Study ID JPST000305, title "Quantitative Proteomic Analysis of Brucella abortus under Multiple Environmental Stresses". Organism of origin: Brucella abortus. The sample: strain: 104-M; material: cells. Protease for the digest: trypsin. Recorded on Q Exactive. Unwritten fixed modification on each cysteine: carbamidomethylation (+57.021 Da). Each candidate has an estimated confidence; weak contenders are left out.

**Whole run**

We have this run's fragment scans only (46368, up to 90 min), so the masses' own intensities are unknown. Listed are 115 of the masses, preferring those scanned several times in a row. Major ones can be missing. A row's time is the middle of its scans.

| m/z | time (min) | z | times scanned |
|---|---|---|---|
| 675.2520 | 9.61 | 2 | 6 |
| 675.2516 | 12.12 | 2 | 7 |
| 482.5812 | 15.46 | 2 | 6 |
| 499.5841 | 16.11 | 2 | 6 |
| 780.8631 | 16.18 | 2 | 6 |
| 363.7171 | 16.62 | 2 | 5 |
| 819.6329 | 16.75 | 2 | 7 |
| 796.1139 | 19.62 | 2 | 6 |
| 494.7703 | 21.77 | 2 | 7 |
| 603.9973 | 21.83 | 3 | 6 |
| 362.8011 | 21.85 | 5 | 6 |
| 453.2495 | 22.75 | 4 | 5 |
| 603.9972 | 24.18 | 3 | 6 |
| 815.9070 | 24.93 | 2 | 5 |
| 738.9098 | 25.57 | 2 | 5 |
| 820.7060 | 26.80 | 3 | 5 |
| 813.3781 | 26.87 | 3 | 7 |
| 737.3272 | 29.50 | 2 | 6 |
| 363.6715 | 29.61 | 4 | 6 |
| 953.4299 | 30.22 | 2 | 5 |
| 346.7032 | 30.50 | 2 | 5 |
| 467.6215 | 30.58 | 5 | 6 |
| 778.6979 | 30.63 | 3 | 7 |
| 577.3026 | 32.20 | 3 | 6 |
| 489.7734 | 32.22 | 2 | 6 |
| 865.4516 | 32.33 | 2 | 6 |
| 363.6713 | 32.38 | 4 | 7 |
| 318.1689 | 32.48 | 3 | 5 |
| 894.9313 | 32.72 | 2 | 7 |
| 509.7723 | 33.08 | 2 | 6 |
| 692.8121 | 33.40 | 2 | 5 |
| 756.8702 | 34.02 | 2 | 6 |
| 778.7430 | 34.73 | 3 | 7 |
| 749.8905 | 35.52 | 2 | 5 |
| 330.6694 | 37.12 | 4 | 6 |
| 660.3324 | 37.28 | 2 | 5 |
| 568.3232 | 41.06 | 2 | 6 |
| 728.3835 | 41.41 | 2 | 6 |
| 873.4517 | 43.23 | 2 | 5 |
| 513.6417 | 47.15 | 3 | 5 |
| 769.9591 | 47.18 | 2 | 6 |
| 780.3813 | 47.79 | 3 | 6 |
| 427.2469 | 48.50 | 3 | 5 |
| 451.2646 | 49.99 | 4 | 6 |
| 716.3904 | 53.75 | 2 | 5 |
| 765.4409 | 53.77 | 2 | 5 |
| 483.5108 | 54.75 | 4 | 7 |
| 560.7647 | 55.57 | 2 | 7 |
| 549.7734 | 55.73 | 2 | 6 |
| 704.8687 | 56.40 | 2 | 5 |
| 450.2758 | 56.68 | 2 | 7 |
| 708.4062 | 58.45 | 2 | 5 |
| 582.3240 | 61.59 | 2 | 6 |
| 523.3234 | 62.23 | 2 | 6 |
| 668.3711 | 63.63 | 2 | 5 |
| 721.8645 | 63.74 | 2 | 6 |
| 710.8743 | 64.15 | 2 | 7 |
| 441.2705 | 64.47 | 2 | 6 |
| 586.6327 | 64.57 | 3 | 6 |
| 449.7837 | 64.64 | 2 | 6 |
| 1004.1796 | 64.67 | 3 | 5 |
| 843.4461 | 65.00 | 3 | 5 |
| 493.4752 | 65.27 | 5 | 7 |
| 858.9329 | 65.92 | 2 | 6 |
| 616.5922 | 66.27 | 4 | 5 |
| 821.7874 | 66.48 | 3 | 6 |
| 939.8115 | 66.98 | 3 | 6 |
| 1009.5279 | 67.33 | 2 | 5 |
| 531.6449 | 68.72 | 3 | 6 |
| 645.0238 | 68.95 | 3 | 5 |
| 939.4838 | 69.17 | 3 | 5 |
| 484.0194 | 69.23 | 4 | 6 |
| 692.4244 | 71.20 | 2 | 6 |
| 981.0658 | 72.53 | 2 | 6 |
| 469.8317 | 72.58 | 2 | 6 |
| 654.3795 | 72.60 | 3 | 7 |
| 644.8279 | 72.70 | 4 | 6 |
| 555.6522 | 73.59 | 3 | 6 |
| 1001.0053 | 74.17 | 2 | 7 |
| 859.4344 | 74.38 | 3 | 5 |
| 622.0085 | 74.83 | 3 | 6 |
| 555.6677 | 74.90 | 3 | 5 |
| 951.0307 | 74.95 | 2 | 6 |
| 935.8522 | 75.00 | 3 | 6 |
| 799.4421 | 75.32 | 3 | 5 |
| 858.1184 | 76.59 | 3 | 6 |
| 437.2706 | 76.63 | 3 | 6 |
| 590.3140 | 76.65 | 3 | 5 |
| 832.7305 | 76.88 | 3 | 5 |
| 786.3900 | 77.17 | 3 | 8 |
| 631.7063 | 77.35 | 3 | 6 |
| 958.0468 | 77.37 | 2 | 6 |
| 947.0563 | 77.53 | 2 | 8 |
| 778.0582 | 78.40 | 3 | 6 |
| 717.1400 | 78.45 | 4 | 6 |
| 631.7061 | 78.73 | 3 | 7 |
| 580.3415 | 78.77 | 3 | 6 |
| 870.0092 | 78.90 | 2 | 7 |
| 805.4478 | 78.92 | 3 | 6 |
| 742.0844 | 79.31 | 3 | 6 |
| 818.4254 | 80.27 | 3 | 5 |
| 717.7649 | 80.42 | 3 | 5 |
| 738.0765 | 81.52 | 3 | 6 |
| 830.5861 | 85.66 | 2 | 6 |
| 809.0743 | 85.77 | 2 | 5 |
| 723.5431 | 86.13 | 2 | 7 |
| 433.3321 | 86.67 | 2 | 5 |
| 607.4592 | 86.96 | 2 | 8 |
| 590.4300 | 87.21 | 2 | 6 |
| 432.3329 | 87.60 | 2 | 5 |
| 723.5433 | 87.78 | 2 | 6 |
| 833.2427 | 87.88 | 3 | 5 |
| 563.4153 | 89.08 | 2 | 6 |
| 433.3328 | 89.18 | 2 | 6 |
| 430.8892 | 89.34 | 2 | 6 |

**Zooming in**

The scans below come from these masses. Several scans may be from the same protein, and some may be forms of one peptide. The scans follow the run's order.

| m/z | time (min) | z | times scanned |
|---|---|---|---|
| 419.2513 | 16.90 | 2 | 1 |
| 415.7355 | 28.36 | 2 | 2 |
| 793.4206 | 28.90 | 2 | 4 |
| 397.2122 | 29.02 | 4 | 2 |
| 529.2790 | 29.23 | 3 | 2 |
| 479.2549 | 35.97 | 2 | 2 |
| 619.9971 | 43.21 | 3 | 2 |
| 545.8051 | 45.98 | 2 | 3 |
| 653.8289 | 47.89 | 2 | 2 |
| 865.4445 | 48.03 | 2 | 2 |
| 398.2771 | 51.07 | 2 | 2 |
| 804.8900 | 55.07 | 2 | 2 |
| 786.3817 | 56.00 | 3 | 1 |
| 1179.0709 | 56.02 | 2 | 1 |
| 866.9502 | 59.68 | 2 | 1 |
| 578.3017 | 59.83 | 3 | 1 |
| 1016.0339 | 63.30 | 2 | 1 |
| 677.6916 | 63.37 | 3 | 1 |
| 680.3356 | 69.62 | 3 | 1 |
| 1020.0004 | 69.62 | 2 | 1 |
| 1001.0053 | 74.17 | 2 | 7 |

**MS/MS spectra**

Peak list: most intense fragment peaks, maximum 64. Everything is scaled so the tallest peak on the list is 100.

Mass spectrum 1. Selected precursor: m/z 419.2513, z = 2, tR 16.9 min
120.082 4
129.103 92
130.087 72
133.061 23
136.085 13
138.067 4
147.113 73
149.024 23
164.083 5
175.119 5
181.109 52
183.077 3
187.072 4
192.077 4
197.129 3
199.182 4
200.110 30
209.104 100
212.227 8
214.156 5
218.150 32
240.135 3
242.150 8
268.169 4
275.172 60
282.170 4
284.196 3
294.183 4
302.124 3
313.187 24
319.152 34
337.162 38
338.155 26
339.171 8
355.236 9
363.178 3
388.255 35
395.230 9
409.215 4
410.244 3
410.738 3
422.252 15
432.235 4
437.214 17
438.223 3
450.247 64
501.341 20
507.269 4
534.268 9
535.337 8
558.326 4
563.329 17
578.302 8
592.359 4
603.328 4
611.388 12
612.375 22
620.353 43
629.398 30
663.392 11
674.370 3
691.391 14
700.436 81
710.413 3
Explained peaks: y1 = 147.113, y2 = 218.150, y3 = 275.172, y4 = 388.255, y5 = 501.341, y6 = 629.398, y7 = 700.436, b2 = 209.104, b3 = 337.162, b4 = 450.247, b5 = 563.329, b5++ = 282.170, b6 = 620.353, b7 = 691.391, y1-H2O = 129.103, y1-NH3 = 130.087, y6-NH3 = 612.375, b3-H2O = 319.152, b4-H2O = 432.235, b6-NH3 = 603.328, b7-NH3 = 674.370, a2 = 181.109, a4 = 422.252, a5 = 535.337, a6 = 592.359, a7 = 663.392, p-H2O++ = 410.244, p-NH3++ = 410.738, int QL-CO = 214.156, int QL = 242.150, int LLG = 284.196, int AQL = 313.187, int QLL = 355.236
First choice: HAQLLGAK
Probability correct: 99%
Source protein: Alanine--tRNA ligase (alaS, Q57CU0)

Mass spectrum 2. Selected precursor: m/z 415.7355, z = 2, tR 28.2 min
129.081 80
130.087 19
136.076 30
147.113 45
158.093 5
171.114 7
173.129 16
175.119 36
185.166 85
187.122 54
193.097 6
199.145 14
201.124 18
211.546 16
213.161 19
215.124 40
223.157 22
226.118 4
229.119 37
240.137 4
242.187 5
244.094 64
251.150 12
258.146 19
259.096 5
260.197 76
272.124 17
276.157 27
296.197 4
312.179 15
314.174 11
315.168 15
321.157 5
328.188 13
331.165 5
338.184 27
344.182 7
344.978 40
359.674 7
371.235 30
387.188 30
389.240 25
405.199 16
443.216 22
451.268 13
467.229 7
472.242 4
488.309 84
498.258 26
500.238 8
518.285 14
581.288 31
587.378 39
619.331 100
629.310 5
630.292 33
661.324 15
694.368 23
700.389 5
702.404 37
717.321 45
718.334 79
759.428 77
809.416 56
Explained peaks: y1 = 147.113, y2 = 260.197, y3 = 389.240, y4 = 488.309, y5 = 587.378, y6 = 702.404, y7 = 759.428, b3 = 244.094, y1-NH3 = 130.087, y2-H2O = 242.187, int GDV = 272.124, int DVV = 314.174, int VVE = 328.188, int DVVE = 443.216
First choice: AGDVVELK
Probability correct: 99%
Source protein: Alanine--tRNA ligase (alaS, Q57CU0)

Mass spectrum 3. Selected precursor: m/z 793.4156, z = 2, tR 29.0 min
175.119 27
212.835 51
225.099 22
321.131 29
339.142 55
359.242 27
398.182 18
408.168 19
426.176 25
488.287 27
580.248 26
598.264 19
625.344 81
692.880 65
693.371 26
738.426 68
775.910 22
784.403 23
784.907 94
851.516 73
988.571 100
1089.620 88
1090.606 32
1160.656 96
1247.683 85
Explained peaks: y1 = 175.119, y3 = 359.242, y4 = 488.287, y5 = 625.344, y6 = 738.426, y7 = 851.516, y8 = 988.571, y9 = 1089.620, y10 = 1160.656, y11 = 1247.683, y12++ = 692.880, b3 = 339.142, b4 = 426.176, b6 = 598.264, b3-H2O = 321.131, b4-H2O = 408.168, b6-H2O = 580.248, a4 = 398.182, p-H2O++ = 784.403, p-NH3++ = 784.907, int HS = 225.099
First choice: SNHSATHLLHEALR
Probability correct: 99%
Source protein: Alanine--tRNA ligase (alaS, Q57CU0)

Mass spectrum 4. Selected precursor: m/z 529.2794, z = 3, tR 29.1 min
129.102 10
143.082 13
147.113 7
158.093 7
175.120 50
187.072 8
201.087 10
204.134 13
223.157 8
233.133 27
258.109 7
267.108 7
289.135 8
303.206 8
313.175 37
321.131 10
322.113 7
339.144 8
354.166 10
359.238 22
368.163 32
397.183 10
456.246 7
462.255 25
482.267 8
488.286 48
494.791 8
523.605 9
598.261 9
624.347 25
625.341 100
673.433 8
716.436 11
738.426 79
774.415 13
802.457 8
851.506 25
Same neutral mass as scan 3, in a different charge state and at about the same time. Recurring here: that scan's b3, b6, y1, y3, y4, y5, y6 and y7.
Explained peaks: y1 = 175.120, y3 = 359.238, y4 = 488.286, y5 = 625.341, y5++ = 313.175, y6 = 738.426, y7 = 851.506, y8++ = 494.791, y11++ = 624.347, y12+++ = 462.255, b3 = 339.144, b6 = 598.261, b7++ = 368.163, y1-NH3 = 158.093, b3-H2O = 321.131, b3-NH3 = 322.113, p-NH3+++ = 523.605, int EA = 201.087, int HE = 267.108, int HSAT = 397.183
First choice: SNHSATHLLHEALR
Probability correct: 99%
Source protein: Alanine--tRNA ligase (alaS, Q57CU0)

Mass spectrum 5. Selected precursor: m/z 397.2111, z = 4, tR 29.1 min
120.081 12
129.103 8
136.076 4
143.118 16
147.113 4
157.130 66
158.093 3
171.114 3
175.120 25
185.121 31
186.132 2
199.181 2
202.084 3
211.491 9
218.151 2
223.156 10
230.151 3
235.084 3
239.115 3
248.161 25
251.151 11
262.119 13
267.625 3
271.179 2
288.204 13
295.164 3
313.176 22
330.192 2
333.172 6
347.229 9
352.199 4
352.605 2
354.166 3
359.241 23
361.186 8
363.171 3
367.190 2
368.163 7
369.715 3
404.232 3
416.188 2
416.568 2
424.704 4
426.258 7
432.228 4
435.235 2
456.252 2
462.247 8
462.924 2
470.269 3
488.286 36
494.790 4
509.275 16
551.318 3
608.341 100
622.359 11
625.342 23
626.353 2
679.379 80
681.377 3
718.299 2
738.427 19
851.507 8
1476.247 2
Same neutral mass as scan 4, in a different charge state and at about the same time. The peaks in common include scan 4's y3, y4, y5, y5++, y6, y7, y8++ and y12+++.
Explained peaks: y1 = 175.120, y2 = 288.204, y3 = 359.241, y4 = 488.286, y5 = 625.342, y5++ = 313.176, y6 = 738.427, y6++ = 369.715, y7 = 851.507, y7++ = 426.258, y8++ = 494.790, y8+++ = 330.192, y11+++ = 416.568, y12+++ = 462.247, b2 = 202.084, b7++ = 368.163, b8++ = 424.704, y1-NH3 = 158.093, y2-NH3 = 271.179, y4-H2O = 470.269, b7-NH3 = 718.299, b8-NH3++ = 416.188, int THL = 352.199
First choice: SNHSATHLLHEALR
Probability correct: 99%
Source protein: Alanine--tRNA ligase (alaS, Q57CU0)
Probable second peptide in the scan: LAGGFVTK, 2+, precursor 396.74. Ions: y1 = 147.113, y2 = 248.161, y3 = 347.229, y5 = 551.318, y6 = 608.341, y7 = 679.379

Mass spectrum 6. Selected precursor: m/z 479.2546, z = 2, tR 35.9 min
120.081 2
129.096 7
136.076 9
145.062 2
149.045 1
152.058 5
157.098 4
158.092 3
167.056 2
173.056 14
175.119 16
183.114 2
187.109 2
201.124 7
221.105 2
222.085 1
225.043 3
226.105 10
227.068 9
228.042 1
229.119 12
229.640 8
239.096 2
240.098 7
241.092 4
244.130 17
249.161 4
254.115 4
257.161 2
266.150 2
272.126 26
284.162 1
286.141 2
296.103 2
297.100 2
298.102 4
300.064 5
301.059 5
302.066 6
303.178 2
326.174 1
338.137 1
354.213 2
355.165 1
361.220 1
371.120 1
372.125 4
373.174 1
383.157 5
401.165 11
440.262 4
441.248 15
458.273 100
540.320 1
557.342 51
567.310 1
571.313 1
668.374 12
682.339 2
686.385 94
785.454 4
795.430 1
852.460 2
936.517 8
Explained peaks: y1 = 175.119, y3 = 361.220, y4 = 458.273, y4++ = 229.640, y5 = 557.342, y6 = 686.385, y7 = 785.454, b2 = 173.056, b3 = 272.126, b4 = 401.165, y1-NH3 = 158.092, y2-NH3 = 257.161, y4-H2O = 440.262, y4-NH3 = 441.248, y5-NH3 = 540.320, y6-H2O = 668.374, b3-H2O = 254.115, b4-H2O = 383.157, a2 = 145.062, a3 = 244.130, a4 = 373.174, int GV = 157.098, int SV = 187.109, int VE-CO = 201.124, int VE = 229.119, int VPS-H2O = 266.150, int VPS = 284.162, int GVE = 286.141, int EVP = 326.174
First choice: DGVEVPSVR
Probability correct: 99%
Source protein: Alanine--tRNA ligase (alaS, Q57CU0)

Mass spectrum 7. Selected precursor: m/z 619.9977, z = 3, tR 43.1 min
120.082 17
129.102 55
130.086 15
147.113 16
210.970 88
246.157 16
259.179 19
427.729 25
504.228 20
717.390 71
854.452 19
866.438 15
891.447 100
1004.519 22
Explained peaks: y1 = 147.113, y9 = 891.447, y10 = 1004.519, b7 = 717.390, b8 = 854.452, b8++ = 427.729, y1-H2O = 129.102, y1-NH3 = 130.086, imm(F) = 120.082
First choice: KGEGVFVHIGEVTEGTAK
Probability correct: 60%
Source protein: Alanine--tRNA ligase (alaS, Q57CU0), if the peptide is right

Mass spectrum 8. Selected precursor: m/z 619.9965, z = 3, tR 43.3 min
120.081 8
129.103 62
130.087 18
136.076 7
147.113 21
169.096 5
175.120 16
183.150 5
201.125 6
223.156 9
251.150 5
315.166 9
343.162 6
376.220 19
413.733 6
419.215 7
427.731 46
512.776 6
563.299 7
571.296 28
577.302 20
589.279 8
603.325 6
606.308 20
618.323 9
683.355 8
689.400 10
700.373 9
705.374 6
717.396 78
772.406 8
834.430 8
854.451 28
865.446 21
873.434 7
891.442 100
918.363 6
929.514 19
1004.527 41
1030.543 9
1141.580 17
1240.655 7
Explained peaks: y1 = 147.113, y4 = 376.220, y6 = 606.308, y7 = 705.374, y8 = 834.430, y9 = 891.442, y10 = 1004.527, y11 = 1141.580, y11++ = 571.296, y12 = 1240.655, y15++ = 772.406, y17++ = 865.446, b3 = 315.166, b6 = 618.323, b7 = 717.396, b8 = 854.451, b8++ = 427.731, b10++ = 512.776, b11++ = 577.302, y1-H2O = 129.103, y1-NH3 = 130.087, y2-NH3 = 201.125, y6-NH3 = 589.279, y9-H2O = 873.434, b2-NH3 = 169.096, b7-NH3 = 700.373, b8-NH3++ = 419.215, a7 = 689.400, int HI-CO = 223.156, int HI = 251.150, int GEGV = 343.162, imm(F) = 120.081
First choice: KGEGVFVHIGEVTEGTAK
Probability correct: 99%
Source protein: Alanine--tRNA ligase (alaS, Q57CU0)

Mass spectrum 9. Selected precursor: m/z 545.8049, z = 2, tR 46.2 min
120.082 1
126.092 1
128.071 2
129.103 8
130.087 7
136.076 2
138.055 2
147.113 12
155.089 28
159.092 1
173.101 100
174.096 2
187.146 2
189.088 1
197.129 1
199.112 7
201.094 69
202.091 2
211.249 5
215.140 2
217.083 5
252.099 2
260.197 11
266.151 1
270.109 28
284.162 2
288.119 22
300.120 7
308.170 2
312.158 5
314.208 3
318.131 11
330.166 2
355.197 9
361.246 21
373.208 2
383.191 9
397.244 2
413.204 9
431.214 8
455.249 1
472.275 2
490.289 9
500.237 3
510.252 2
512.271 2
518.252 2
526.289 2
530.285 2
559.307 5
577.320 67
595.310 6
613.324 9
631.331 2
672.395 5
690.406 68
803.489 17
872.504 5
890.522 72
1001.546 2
Explained peaks: y1 = 147.113, y2 = 260.197, y3 = 361.246, y4 = 490.289, y5 = 577.320, y6 = 690.406, y7 = 803.489, y8 = 890.522, b3 = 288.119, y1-H2O = 129.103, y1-NH3 = 130.087, y4-H2O = 472.275, y5-H2O = 559.307, y6-H2O = 672.395, y8-H2O = 872.504, y9-H2O = 1001.546, b3-H2O = 270.109, b4-H2O = 383.191, int TL-CO = 187.146, int ES-CO = 189.088, int TL-H2O = 197.129, int TL = 215.140, int ES = 217.083, int SET-H2O = 300.120, int ESL-H2O = 312.158, int SLI = 314.208, int SET = 318.131, int ESL = 330.166, int ISET = 431.214
First choice: AESLISETLK
Probability correct: 99%
Source protein: Alanine--tRNA ligase (alaS, Q57CU0)

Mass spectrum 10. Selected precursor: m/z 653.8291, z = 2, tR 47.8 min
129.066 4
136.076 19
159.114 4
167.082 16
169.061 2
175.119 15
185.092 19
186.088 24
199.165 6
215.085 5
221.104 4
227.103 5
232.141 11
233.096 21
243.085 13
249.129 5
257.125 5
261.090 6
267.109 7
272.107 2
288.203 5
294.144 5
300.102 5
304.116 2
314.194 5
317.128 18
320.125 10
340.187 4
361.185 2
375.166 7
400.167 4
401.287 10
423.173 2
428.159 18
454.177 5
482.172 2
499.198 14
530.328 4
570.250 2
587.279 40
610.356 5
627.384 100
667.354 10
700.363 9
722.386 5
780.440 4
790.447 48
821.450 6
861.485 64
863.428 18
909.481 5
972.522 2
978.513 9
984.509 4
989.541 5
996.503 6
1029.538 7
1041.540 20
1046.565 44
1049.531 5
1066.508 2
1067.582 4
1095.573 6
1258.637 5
Explained peaks: y1 = 175.119, y2 = 288.203, y3 = 401.287, y4 = 530.328, y5 = 627.384, y5++ = 314.194, y6 = 790.447, y7 = 861.485, y8 = 989.541, y9 = 1046.565, b2 = 261.090, y5-NH3 = 610.356, y8-NH3 = 972.522, y9-NH3 = 1029.538, b3-H2O = 300.102, b4-H2O = 428.159, b5-H2O = 499.198, a2 = 233.096, int GQ = 186.088, int PE = 227.103, int GQA = 257.125, int MGQ = 317.128, int PEL = 340.187, imm(Y) = 136.076
First choice: EMGQAYPELIR
Probability correct: 99%
Source protein: Alanine--tRNA ligase (alaS, Q57CU0)
Probable second peptide in the scan: EHGYVETIFGR, 2+, precursor 654.32. Ions: y2 = 232.141, b2 = 267.109, y6 = 722.386, y7 = 821.450, y8 = 984.509, y9 = 1041.540

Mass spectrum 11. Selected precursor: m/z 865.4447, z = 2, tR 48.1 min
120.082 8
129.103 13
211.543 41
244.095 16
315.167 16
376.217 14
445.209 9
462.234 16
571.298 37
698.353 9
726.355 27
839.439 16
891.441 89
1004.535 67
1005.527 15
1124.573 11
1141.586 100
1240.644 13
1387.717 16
Compared with scan 8, the neutral mass is about 128.09 Da lighter. The peaks in common include that scan's y4, y9, y10, y11, y11++ and y12. Shifted by that mass: scan 8's b8 to 726.355 (b7 here).
Explained peaks: y4 = 376.217, y9 = 891.441, y10 = 1004.535, y11 = 1141.586, y11++ = 571.298, y12 = 1240.644, y13 = 1387.717, b3 = 244.095, b7 = 726.355, b8 = 839.439, b11 = 1124.573, y1-H2O = 129.103, imm(F) = 120.082
First choice: GEGVFVHIGEVTEGTAK
Probability correct: 99%
Source protein: Alanine--tRNA ligase (alaS, Q57CU0)

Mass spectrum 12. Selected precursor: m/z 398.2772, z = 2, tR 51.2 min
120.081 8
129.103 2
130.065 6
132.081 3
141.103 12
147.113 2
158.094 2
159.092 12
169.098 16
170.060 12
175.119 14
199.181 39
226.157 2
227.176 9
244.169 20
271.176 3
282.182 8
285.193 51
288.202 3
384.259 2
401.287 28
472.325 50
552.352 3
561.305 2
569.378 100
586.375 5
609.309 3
Explained peaks: y1 = 175.119, y2 = 288.202, y3 = 401.287, y4 = 472.325, y5 = 569.378, y5++ = 285.193, b2 = 227.176, y1-NH3 = 158.094, y2-NH3 = 271.176, y3-NH3 = 384.259, y5-NH3 = 552.352, a2 = 199.181, int PA-CO = 141.103, int PA = 169.098, int LPA = 282.182
First choice: LLPALIR
Probability correct: 99%
Source protein: Alanine--tRNA ligase (alaS, Q57CU0)

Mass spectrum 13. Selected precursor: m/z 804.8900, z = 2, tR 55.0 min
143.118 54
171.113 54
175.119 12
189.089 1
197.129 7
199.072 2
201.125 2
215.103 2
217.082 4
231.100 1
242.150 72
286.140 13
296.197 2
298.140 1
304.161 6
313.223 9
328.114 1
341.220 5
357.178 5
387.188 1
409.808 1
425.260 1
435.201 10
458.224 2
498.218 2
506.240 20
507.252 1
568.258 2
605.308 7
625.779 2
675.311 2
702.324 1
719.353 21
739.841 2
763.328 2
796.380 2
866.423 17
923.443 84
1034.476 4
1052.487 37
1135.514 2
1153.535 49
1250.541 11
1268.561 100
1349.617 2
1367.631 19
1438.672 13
Explained peaks: y1 = 175.119, y2 = 304.161, y3 = 435.201, y4 = 506.240, y5 = 605.308, y6 = 719.353, y7 = 866.423, y8 = 923.443, y9 = 1052.487, y10 = 1153.535, y11 = 1268.561, y12 = 1367.631, y13 = 1438.672, b2 = 171.113, b3 = 242.150, b4 = 341.220, y6-NH3 = 702.324, y9-H2O = 1034.476, y10-H2O = 1135.514, y11-H2O = 1250.541, y11-H2O++ = 625.779, y12-H2O = 1349.617, y12-H2O++ = 675.311, a2 = 143.118, a4 = 313.223, p-NH3++ = 796.380, int DT-CO = 189.089, int DT-H2O = 199.072, int VD = 215.103, int DT = 217.082, int TE = 231.100, int AVD = 286.140, int AVDT = 387.188
First choice: GIAVDTEGFNVAMER
Probability correct: 99%
Source protein: Alanine--tRNA ligase (alaS, Q57CU0)

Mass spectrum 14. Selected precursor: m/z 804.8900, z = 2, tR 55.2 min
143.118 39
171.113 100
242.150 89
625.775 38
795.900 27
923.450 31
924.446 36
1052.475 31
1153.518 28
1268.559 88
Same precursor as scan 13 and at about the same time. Recurring here: scan 13's b2, b3, y8, y9, y10 and y11.
Explained peaks: y8 = 923.450, y9 = 1052.475, y10 = 1153.518, y11 = 1268.559, b2 = 171.113, b3 = 242.150, y11-H2O++ = 625.775, a2 = 143.118, y8 isotope = 924.446
First choice: GIAVDTEGFNVAMER
Probability correct: 90%
Source protein: Alanine--tRNA ligase (alaS, Q57CU0)

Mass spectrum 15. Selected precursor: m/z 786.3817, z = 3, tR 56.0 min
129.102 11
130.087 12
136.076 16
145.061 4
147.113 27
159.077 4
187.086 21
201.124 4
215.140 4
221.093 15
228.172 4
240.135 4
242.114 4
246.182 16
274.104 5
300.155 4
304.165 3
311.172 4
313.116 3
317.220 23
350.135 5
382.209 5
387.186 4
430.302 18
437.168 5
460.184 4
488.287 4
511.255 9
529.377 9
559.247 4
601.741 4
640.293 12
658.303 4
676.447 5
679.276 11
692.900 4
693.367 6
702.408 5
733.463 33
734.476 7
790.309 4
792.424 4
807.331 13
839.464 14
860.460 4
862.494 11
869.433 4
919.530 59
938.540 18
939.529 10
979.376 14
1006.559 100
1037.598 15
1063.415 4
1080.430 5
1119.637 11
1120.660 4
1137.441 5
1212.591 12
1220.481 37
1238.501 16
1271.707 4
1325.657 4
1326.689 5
Explained peaks: y1 = 147.113, y2 = 246.182, y3 = 317.220, y4 = 430.302, y5 = 529.377, y6 = 676.447, y7 = 733.463, y8 = 862.494, y9 = 919.530, y10 = 1006.559, y11 = 1119.637, b2 = 221.093, b3 = 350.135, b4 = 437.168, b7 = 679.276, b8 = 807.331, b10 = 979.376, b11 = 1080.430, b12 = 1137.441, b13 = 1238.501, y1-H2O = 129.102, y1-NH3 = 130.087, y2-H2O = 228.172, b8-NH3 = 790.309, b11-NH3 = 1063.415, b13-H2O = 1220.481, int SG = 145.061, int TG = 159.077, int IS = 201.124, int TI = 215.140, int GES = 274.104, int GFV = 304.165, int ISGE = 387.186, imm(Y) = 136.076
First choice: YGESGGQQGDTGTISGEGFVIAVK
Probability correct: 99%
Source protein: Alanine--tRNA ligase (alaS, Q57CU0)

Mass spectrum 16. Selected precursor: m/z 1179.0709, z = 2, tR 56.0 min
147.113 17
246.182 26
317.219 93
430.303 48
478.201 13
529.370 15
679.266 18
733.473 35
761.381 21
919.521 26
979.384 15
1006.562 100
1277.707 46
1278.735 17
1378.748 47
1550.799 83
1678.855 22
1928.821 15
Same neutral mass as scan 15, at another charge and at about the same time. Shared peaks include scan 15's y1, y2, y3, y4, y5, y7, y9 and y10.
Explained peaks: y1 = 147.113, y2 = 246.182, y3 = 317.219, y4 = 430.303, y5 = 529.370, y7 = 733.473, y9 = 919.521, y10 = 1006.562, y13 = 1277.707, y14 = 1378.748, y16 = 1550.799, y17 = 1678.855, b7 = 679.266, b10 = 979.384
First choice: YGESGGQQGDTGTISGEGFVIAVK
Probability correct: 99%
Source protein: Alanine--tRNA ligase (alaS, Q57CU0)

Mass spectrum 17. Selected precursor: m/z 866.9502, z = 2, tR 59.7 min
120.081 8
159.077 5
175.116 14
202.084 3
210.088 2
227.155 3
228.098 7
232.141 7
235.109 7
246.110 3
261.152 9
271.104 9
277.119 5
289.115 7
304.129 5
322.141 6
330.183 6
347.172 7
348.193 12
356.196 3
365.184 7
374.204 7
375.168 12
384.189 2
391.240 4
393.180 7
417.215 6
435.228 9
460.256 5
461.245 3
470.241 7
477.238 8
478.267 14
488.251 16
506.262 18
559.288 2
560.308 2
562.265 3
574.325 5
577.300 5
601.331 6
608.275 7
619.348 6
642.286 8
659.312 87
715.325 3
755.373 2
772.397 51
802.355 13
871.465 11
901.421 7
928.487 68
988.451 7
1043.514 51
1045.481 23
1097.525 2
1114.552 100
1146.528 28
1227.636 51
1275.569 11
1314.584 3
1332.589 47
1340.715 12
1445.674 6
Explained peaks: y1 = 175.116, y2 = 232.141, y5 = 562.265, y6 = 659.312, y7 = 772.397, y8 = 871.465, y9 = 928.487, y10 = 1043.514, y11 = 1114.552, y12 = 1227.636, y13 = 1340.715, b2 = 159.077, b3 = 246.110, b4 = 393.180, b5 = 506.262, b6 = 619.348, y6-NH3 = 642.286, y7-NH3 = 755.373, y11-NH3 = 1097.525, b3-H2O = 228.098, b4-H2O = 375.168, b5-H2O = 488.251, b6-H2O = 601.331, a4 = 365.184, a5 = 478.267, int SF = 235.109, int SSF-H2O = 304.129, int SSF = 322.141, int SFL-H2O = 330.183, int SFL = 348.193, int SSFL = 435.228, imm(F) = 120.081
First choice: ASSFLIADGVLPSNEGR
Probability correct: 99%
Source protein: Alanine--tRNA ligase (alaS, Q57CU0)
Probable second peptide in the scan: SGGSLGETGSVSFMFDR, 2+, precursor 867.40. Ions: b3 = 202.084, b4 = 289.115, y5 = 715.325, y6 = 802.355, y7 = 901.421, y9 = 1045.481, y10 = 1146.528, y11 = 1275.569, y12 = 1332.589, y13 = 1445.674

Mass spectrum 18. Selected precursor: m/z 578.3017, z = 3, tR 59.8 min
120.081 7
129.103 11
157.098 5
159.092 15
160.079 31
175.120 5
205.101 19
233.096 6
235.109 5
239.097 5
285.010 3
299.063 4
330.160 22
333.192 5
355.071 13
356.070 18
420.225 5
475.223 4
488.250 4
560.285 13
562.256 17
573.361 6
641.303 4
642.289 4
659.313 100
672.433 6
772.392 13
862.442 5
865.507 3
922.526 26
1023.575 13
Same neutral mass as scan 17, at another charge and at about the same time. Shared peaks include scan 17's y1, y5, y6 and y7.
Explained peaks: y1 = 175.120, y4 = 475.223, y5 = 562.256, y6 = 659.313, y6++ = 330.160, y7 = 772.392, b9 = 862.442, y6-H2O = 641.303, y6-NH3 = 642.289, b5-H2O = 488.250, int GV-CO = 129.103, int GV = 157.098, int SF = 235.109, imm(F) = 120.081
First choice: ASSFLIADGVLPSNEGR
Probability correct: 90%
Source protein: Alanine--tRNA ligase (alaS, Q57CU0)

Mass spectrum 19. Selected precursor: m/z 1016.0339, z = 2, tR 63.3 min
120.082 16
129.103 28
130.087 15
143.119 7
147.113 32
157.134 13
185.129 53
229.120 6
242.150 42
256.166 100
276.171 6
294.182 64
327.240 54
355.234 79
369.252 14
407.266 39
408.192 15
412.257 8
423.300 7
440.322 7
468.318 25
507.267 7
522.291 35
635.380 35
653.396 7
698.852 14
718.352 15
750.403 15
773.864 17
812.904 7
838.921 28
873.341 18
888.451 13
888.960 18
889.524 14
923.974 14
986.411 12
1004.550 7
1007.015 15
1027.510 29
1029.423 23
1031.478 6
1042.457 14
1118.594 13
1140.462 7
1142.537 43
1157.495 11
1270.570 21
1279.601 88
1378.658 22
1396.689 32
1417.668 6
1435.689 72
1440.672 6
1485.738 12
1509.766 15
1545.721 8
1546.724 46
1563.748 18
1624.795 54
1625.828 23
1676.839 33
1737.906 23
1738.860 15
Explained peaks: y1 = 147.113, y2 = 294.182, y3 = 407.266, y4 = 522.291, y5 = 635.380, y6 = 750.403, y8 = 1027.510, y9 = 1142.537, y10 = 1279.601, y11 = 1378.658, y12 = 1435.689, y12++ = 718.352, y13 = 1563.748, y14 = 1676.839, y14++ = 838.921, y15++ = 888.451, y16++ = 923.974, b2 = 185.129, b3 = 256.166, b4 = 355.234, b5 = 468.318, b7 = 653.396, b9 = 889.524, b10 = 1004.550, b11 = 1118.594, b13 = 1396.689, b13++ = 698.852, b14 = 1509.766, b15 = 1624.795, b15++ = 812.904, b16 = 1737.906, y1-H2O = 129.103, y1-NH3 = 130.087, y2-H2O = 276.171, y12-H2O = 1417.668, y13-H2O = 1545.721, y13-NH3 = 1546.724, y13-NH3++ = 773.864, a2 = 157.134, a4 = 327.240, a5 = 440.322, p-H2O++ = 1007.015, int DI = 229.120, int LQ = 242.150, int AVLQ = 412.257, imm(F) = 120.082, y15++ isotope = 888.960
First choice: IAAVLQGVHDNYDIDLFK
Probability correct: 99%
Source protein: Alanine--tRNA ligase (alaS, Q57CU0)

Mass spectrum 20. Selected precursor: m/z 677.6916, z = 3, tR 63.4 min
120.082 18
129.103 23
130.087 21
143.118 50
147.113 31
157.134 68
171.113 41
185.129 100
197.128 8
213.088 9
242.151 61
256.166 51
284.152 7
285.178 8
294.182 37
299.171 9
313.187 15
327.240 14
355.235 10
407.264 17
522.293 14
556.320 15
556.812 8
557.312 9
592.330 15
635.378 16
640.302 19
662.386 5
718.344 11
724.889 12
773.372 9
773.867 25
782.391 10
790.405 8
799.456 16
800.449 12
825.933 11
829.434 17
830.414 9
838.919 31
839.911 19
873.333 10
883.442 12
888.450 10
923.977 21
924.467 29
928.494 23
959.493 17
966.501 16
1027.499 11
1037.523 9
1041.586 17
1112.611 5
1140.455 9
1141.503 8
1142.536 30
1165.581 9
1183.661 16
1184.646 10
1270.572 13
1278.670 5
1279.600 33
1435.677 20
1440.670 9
Same neutral mass as scan 19, at another charge and at about the same time. Shared peaks include scan 19's y8, y9, y10, y12, y12++, y14++, y15++ and y16++.
Explained peaks: y1 = 147.113, y2 = 294.182, y3 = 407.264, y4 = 522.293, y5 = 635.378, y8 = 1027.499, y9 = 1142.536, y10 = 1279.600, y10++ = 640.302, y12 = 1435.677, y12++ = 718.344, y14++ = 838.919, y15++ = 888.450, y16++ = 923.977, y17++ = 959.493, b2 = 185.129, b3 = 256.166, b4 = 355.235, y1-H2O = 129.103, y1-NH3 = 130.087, y13-H2O++ = 773.372, y13-NH3++ = 773.867, y14-NH3++ = 830.414, a2 = 157.134, a4 = 327.240, int LQG = 299.171, imm(F) = 120.082
First choice: IAAVLQGVHDNYDIDLFK
Probability correct: 99%
Source protein: Alanine--tRNA ligase (alaS, Q57CU0)
Probable second peptide in the scan: AVAAIEHMIASLK, 2+, precursor 677.38. Ions: b2 = 171.113, b3 = 242.151, b4 = 313.187, y7 = 799.456, y8 = 928.494, y10 = 1112.611

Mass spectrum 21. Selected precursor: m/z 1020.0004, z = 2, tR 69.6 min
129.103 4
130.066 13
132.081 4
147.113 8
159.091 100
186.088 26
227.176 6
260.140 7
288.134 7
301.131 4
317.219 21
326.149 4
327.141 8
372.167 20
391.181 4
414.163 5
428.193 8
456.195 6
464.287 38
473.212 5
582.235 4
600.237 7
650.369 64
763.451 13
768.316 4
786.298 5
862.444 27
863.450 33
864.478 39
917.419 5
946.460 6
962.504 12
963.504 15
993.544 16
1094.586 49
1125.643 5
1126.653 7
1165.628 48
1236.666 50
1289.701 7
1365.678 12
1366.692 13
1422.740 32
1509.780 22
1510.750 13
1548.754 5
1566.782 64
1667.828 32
Explained peaks: y1 = 147.113, y3 = 317.219, y4 = 464.287, y5 = 650.369, y6 = 763.451, y8 = 993.544, y9 = 1094.586, y10 = 1165.628, y11 = 1236.666, y13 = 1422.740, y15 = 1566.782, y16 = 1667.828, b2 = 186.088, b3 = 372.167, b4 = 473.212, y1-H2O = 129.103, b6-NH3 = 600.237, b8-NH3 = 786.298, int WT-CO = 260.140, int WT = 288.134, int NW = 301.131, imm(W) = 159.091
First choice: ANWTGSGEAATETIWFGIK
Probability correct: 99%
Source protein: Alanine--tRNA ligase (alaS, Q57CU0)

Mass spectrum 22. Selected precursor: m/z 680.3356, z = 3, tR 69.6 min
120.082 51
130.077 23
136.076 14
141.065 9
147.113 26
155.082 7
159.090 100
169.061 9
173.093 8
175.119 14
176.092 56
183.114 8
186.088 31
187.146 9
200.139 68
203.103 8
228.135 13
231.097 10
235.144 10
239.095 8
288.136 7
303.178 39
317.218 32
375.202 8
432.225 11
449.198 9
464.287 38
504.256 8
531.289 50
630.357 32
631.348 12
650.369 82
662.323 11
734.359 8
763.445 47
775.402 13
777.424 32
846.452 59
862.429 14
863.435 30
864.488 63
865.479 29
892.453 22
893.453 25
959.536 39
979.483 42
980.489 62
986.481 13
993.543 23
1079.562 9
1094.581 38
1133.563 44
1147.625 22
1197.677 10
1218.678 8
The same neutral mass as scan 21, at another charge and at about the same time. Recurring here: that scan's b2, y1, y3, y4, y5, y6, y8 and y9.
Explained peaks: y1 = 147.113, y3 = 317.218, y4 = 464.287, y5 = 650.369, y6 = 763.445, y7 = 864.488, y8 = 993.543, y9 = 1094.581, b2 = 186.088, y10-H2O = 1147.625, b2-NH3 = 169.061, imm(F) = 120.082, imm(W) = 159.090
First choice: ANWTGSGEAATETIWFGIK
Probability correct: 99%
Source protein: Alanine--tRNA ligase (alaS, Q57CU0)
Probable second peptide in the scan: LNHPEAIALVSDFVVEGAR, 3+, precursor 679.70. Ions: y1 = 175.119, b2 = 228.135, y3 = 303.178, y5 = 531.289, y6 = 630.357, b6 = 662.323, y7 = 777.424, b8 = 846.452, y8 = 892.453, b9 = 959.536, y9 = 979.483

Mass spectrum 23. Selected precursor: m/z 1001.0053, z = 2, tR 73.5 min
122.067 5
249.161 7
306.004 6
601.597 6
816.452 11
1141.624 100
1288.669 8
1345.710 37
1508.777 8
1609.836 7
Explained peaks: y7 = 816.452, y10 = 1141.624, y11 = 1288.669, y12 = 1345.710, y13 = 1508.777, y14 = 1609.836, a2 = 249.161
First choice: LYDTYGFPLDLTQDALR
Probability correct: 90%
Source protein: Alanine--tRNA ligase (alaS, Q57CU0)

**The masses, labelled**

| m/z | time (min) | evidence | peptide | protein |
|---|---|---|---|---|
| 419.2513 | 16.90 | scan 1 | HAQLLGAK | alaS |
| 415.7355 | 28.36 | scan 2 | AGDVVELK | alaS |
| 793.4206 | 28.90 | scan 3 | SNHSATHLLHEALR | alaS |
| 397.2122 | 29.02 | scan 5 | SNHSATHLLHEALR | alaS |
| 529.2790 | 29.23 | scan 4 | SNHSATHLLHEALR | alaS |
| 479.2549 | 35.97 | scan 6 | DGVEVPSVR | alaS |
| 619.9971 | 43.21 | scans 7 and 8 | KGEGVFVHIGEVTEGTAK | alaS |
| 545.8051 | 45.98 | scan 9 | AESLISETLK | alaS |
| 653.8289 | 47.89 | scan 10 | EMGQAYPELIR | alaS |
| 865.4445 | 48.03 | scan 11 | GEGVFVHIGEVTEGTAK | alaS |
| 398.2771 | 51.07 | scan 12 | LLPALIR | alaS |
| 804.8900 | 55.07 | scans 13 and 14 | GIAVDTEGFNVAMER | alaS |
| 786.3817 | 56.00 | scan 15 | YGESGGQQGDTGTISGEGFVIAVK | alaS |
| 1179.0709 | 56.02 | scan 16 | YGESGGQQGDTGTISGEGFVIAVK | alaS |
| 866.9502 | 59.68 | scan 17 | ASSFLIADGVLPSNEGR | alaS |
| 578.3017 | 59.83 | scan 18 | ASSFLIADGVLPSNEGR | alaS |
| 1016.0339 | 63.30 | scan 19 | IAAVLQGVHDNYDIDLFK | alaS |
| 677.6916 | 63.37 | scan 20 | IAAVLQGVHDNYDIDLFK | alaS |
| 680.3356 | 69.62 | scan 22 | ANWTGSGEAATETIWFGIK | alaS |
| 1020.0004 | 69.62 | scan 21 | ANWTGSGEAATETIWFGIK | alaS |
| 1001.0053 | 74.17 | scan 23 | LYDTYGFPLDLTQDALR | alaS |

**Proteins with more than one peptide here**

- Scans 1, 2, 3, 4, 5, 6, 8, 9, 10, 11, 12, 13, 14, 15, 16, 17, 18, 19, 20, 21, 22 and 23: 15 peptides of Alanine--tRNA ligase (alaS, Q57CU0). These scans cover residues 234-251, 282-298, 312-319, 326-353, 391-407, 410-424, 431-449, 475-483, 498-521, 526-551 and 562-575 of its 885 residues. Scan 7 may belong here too.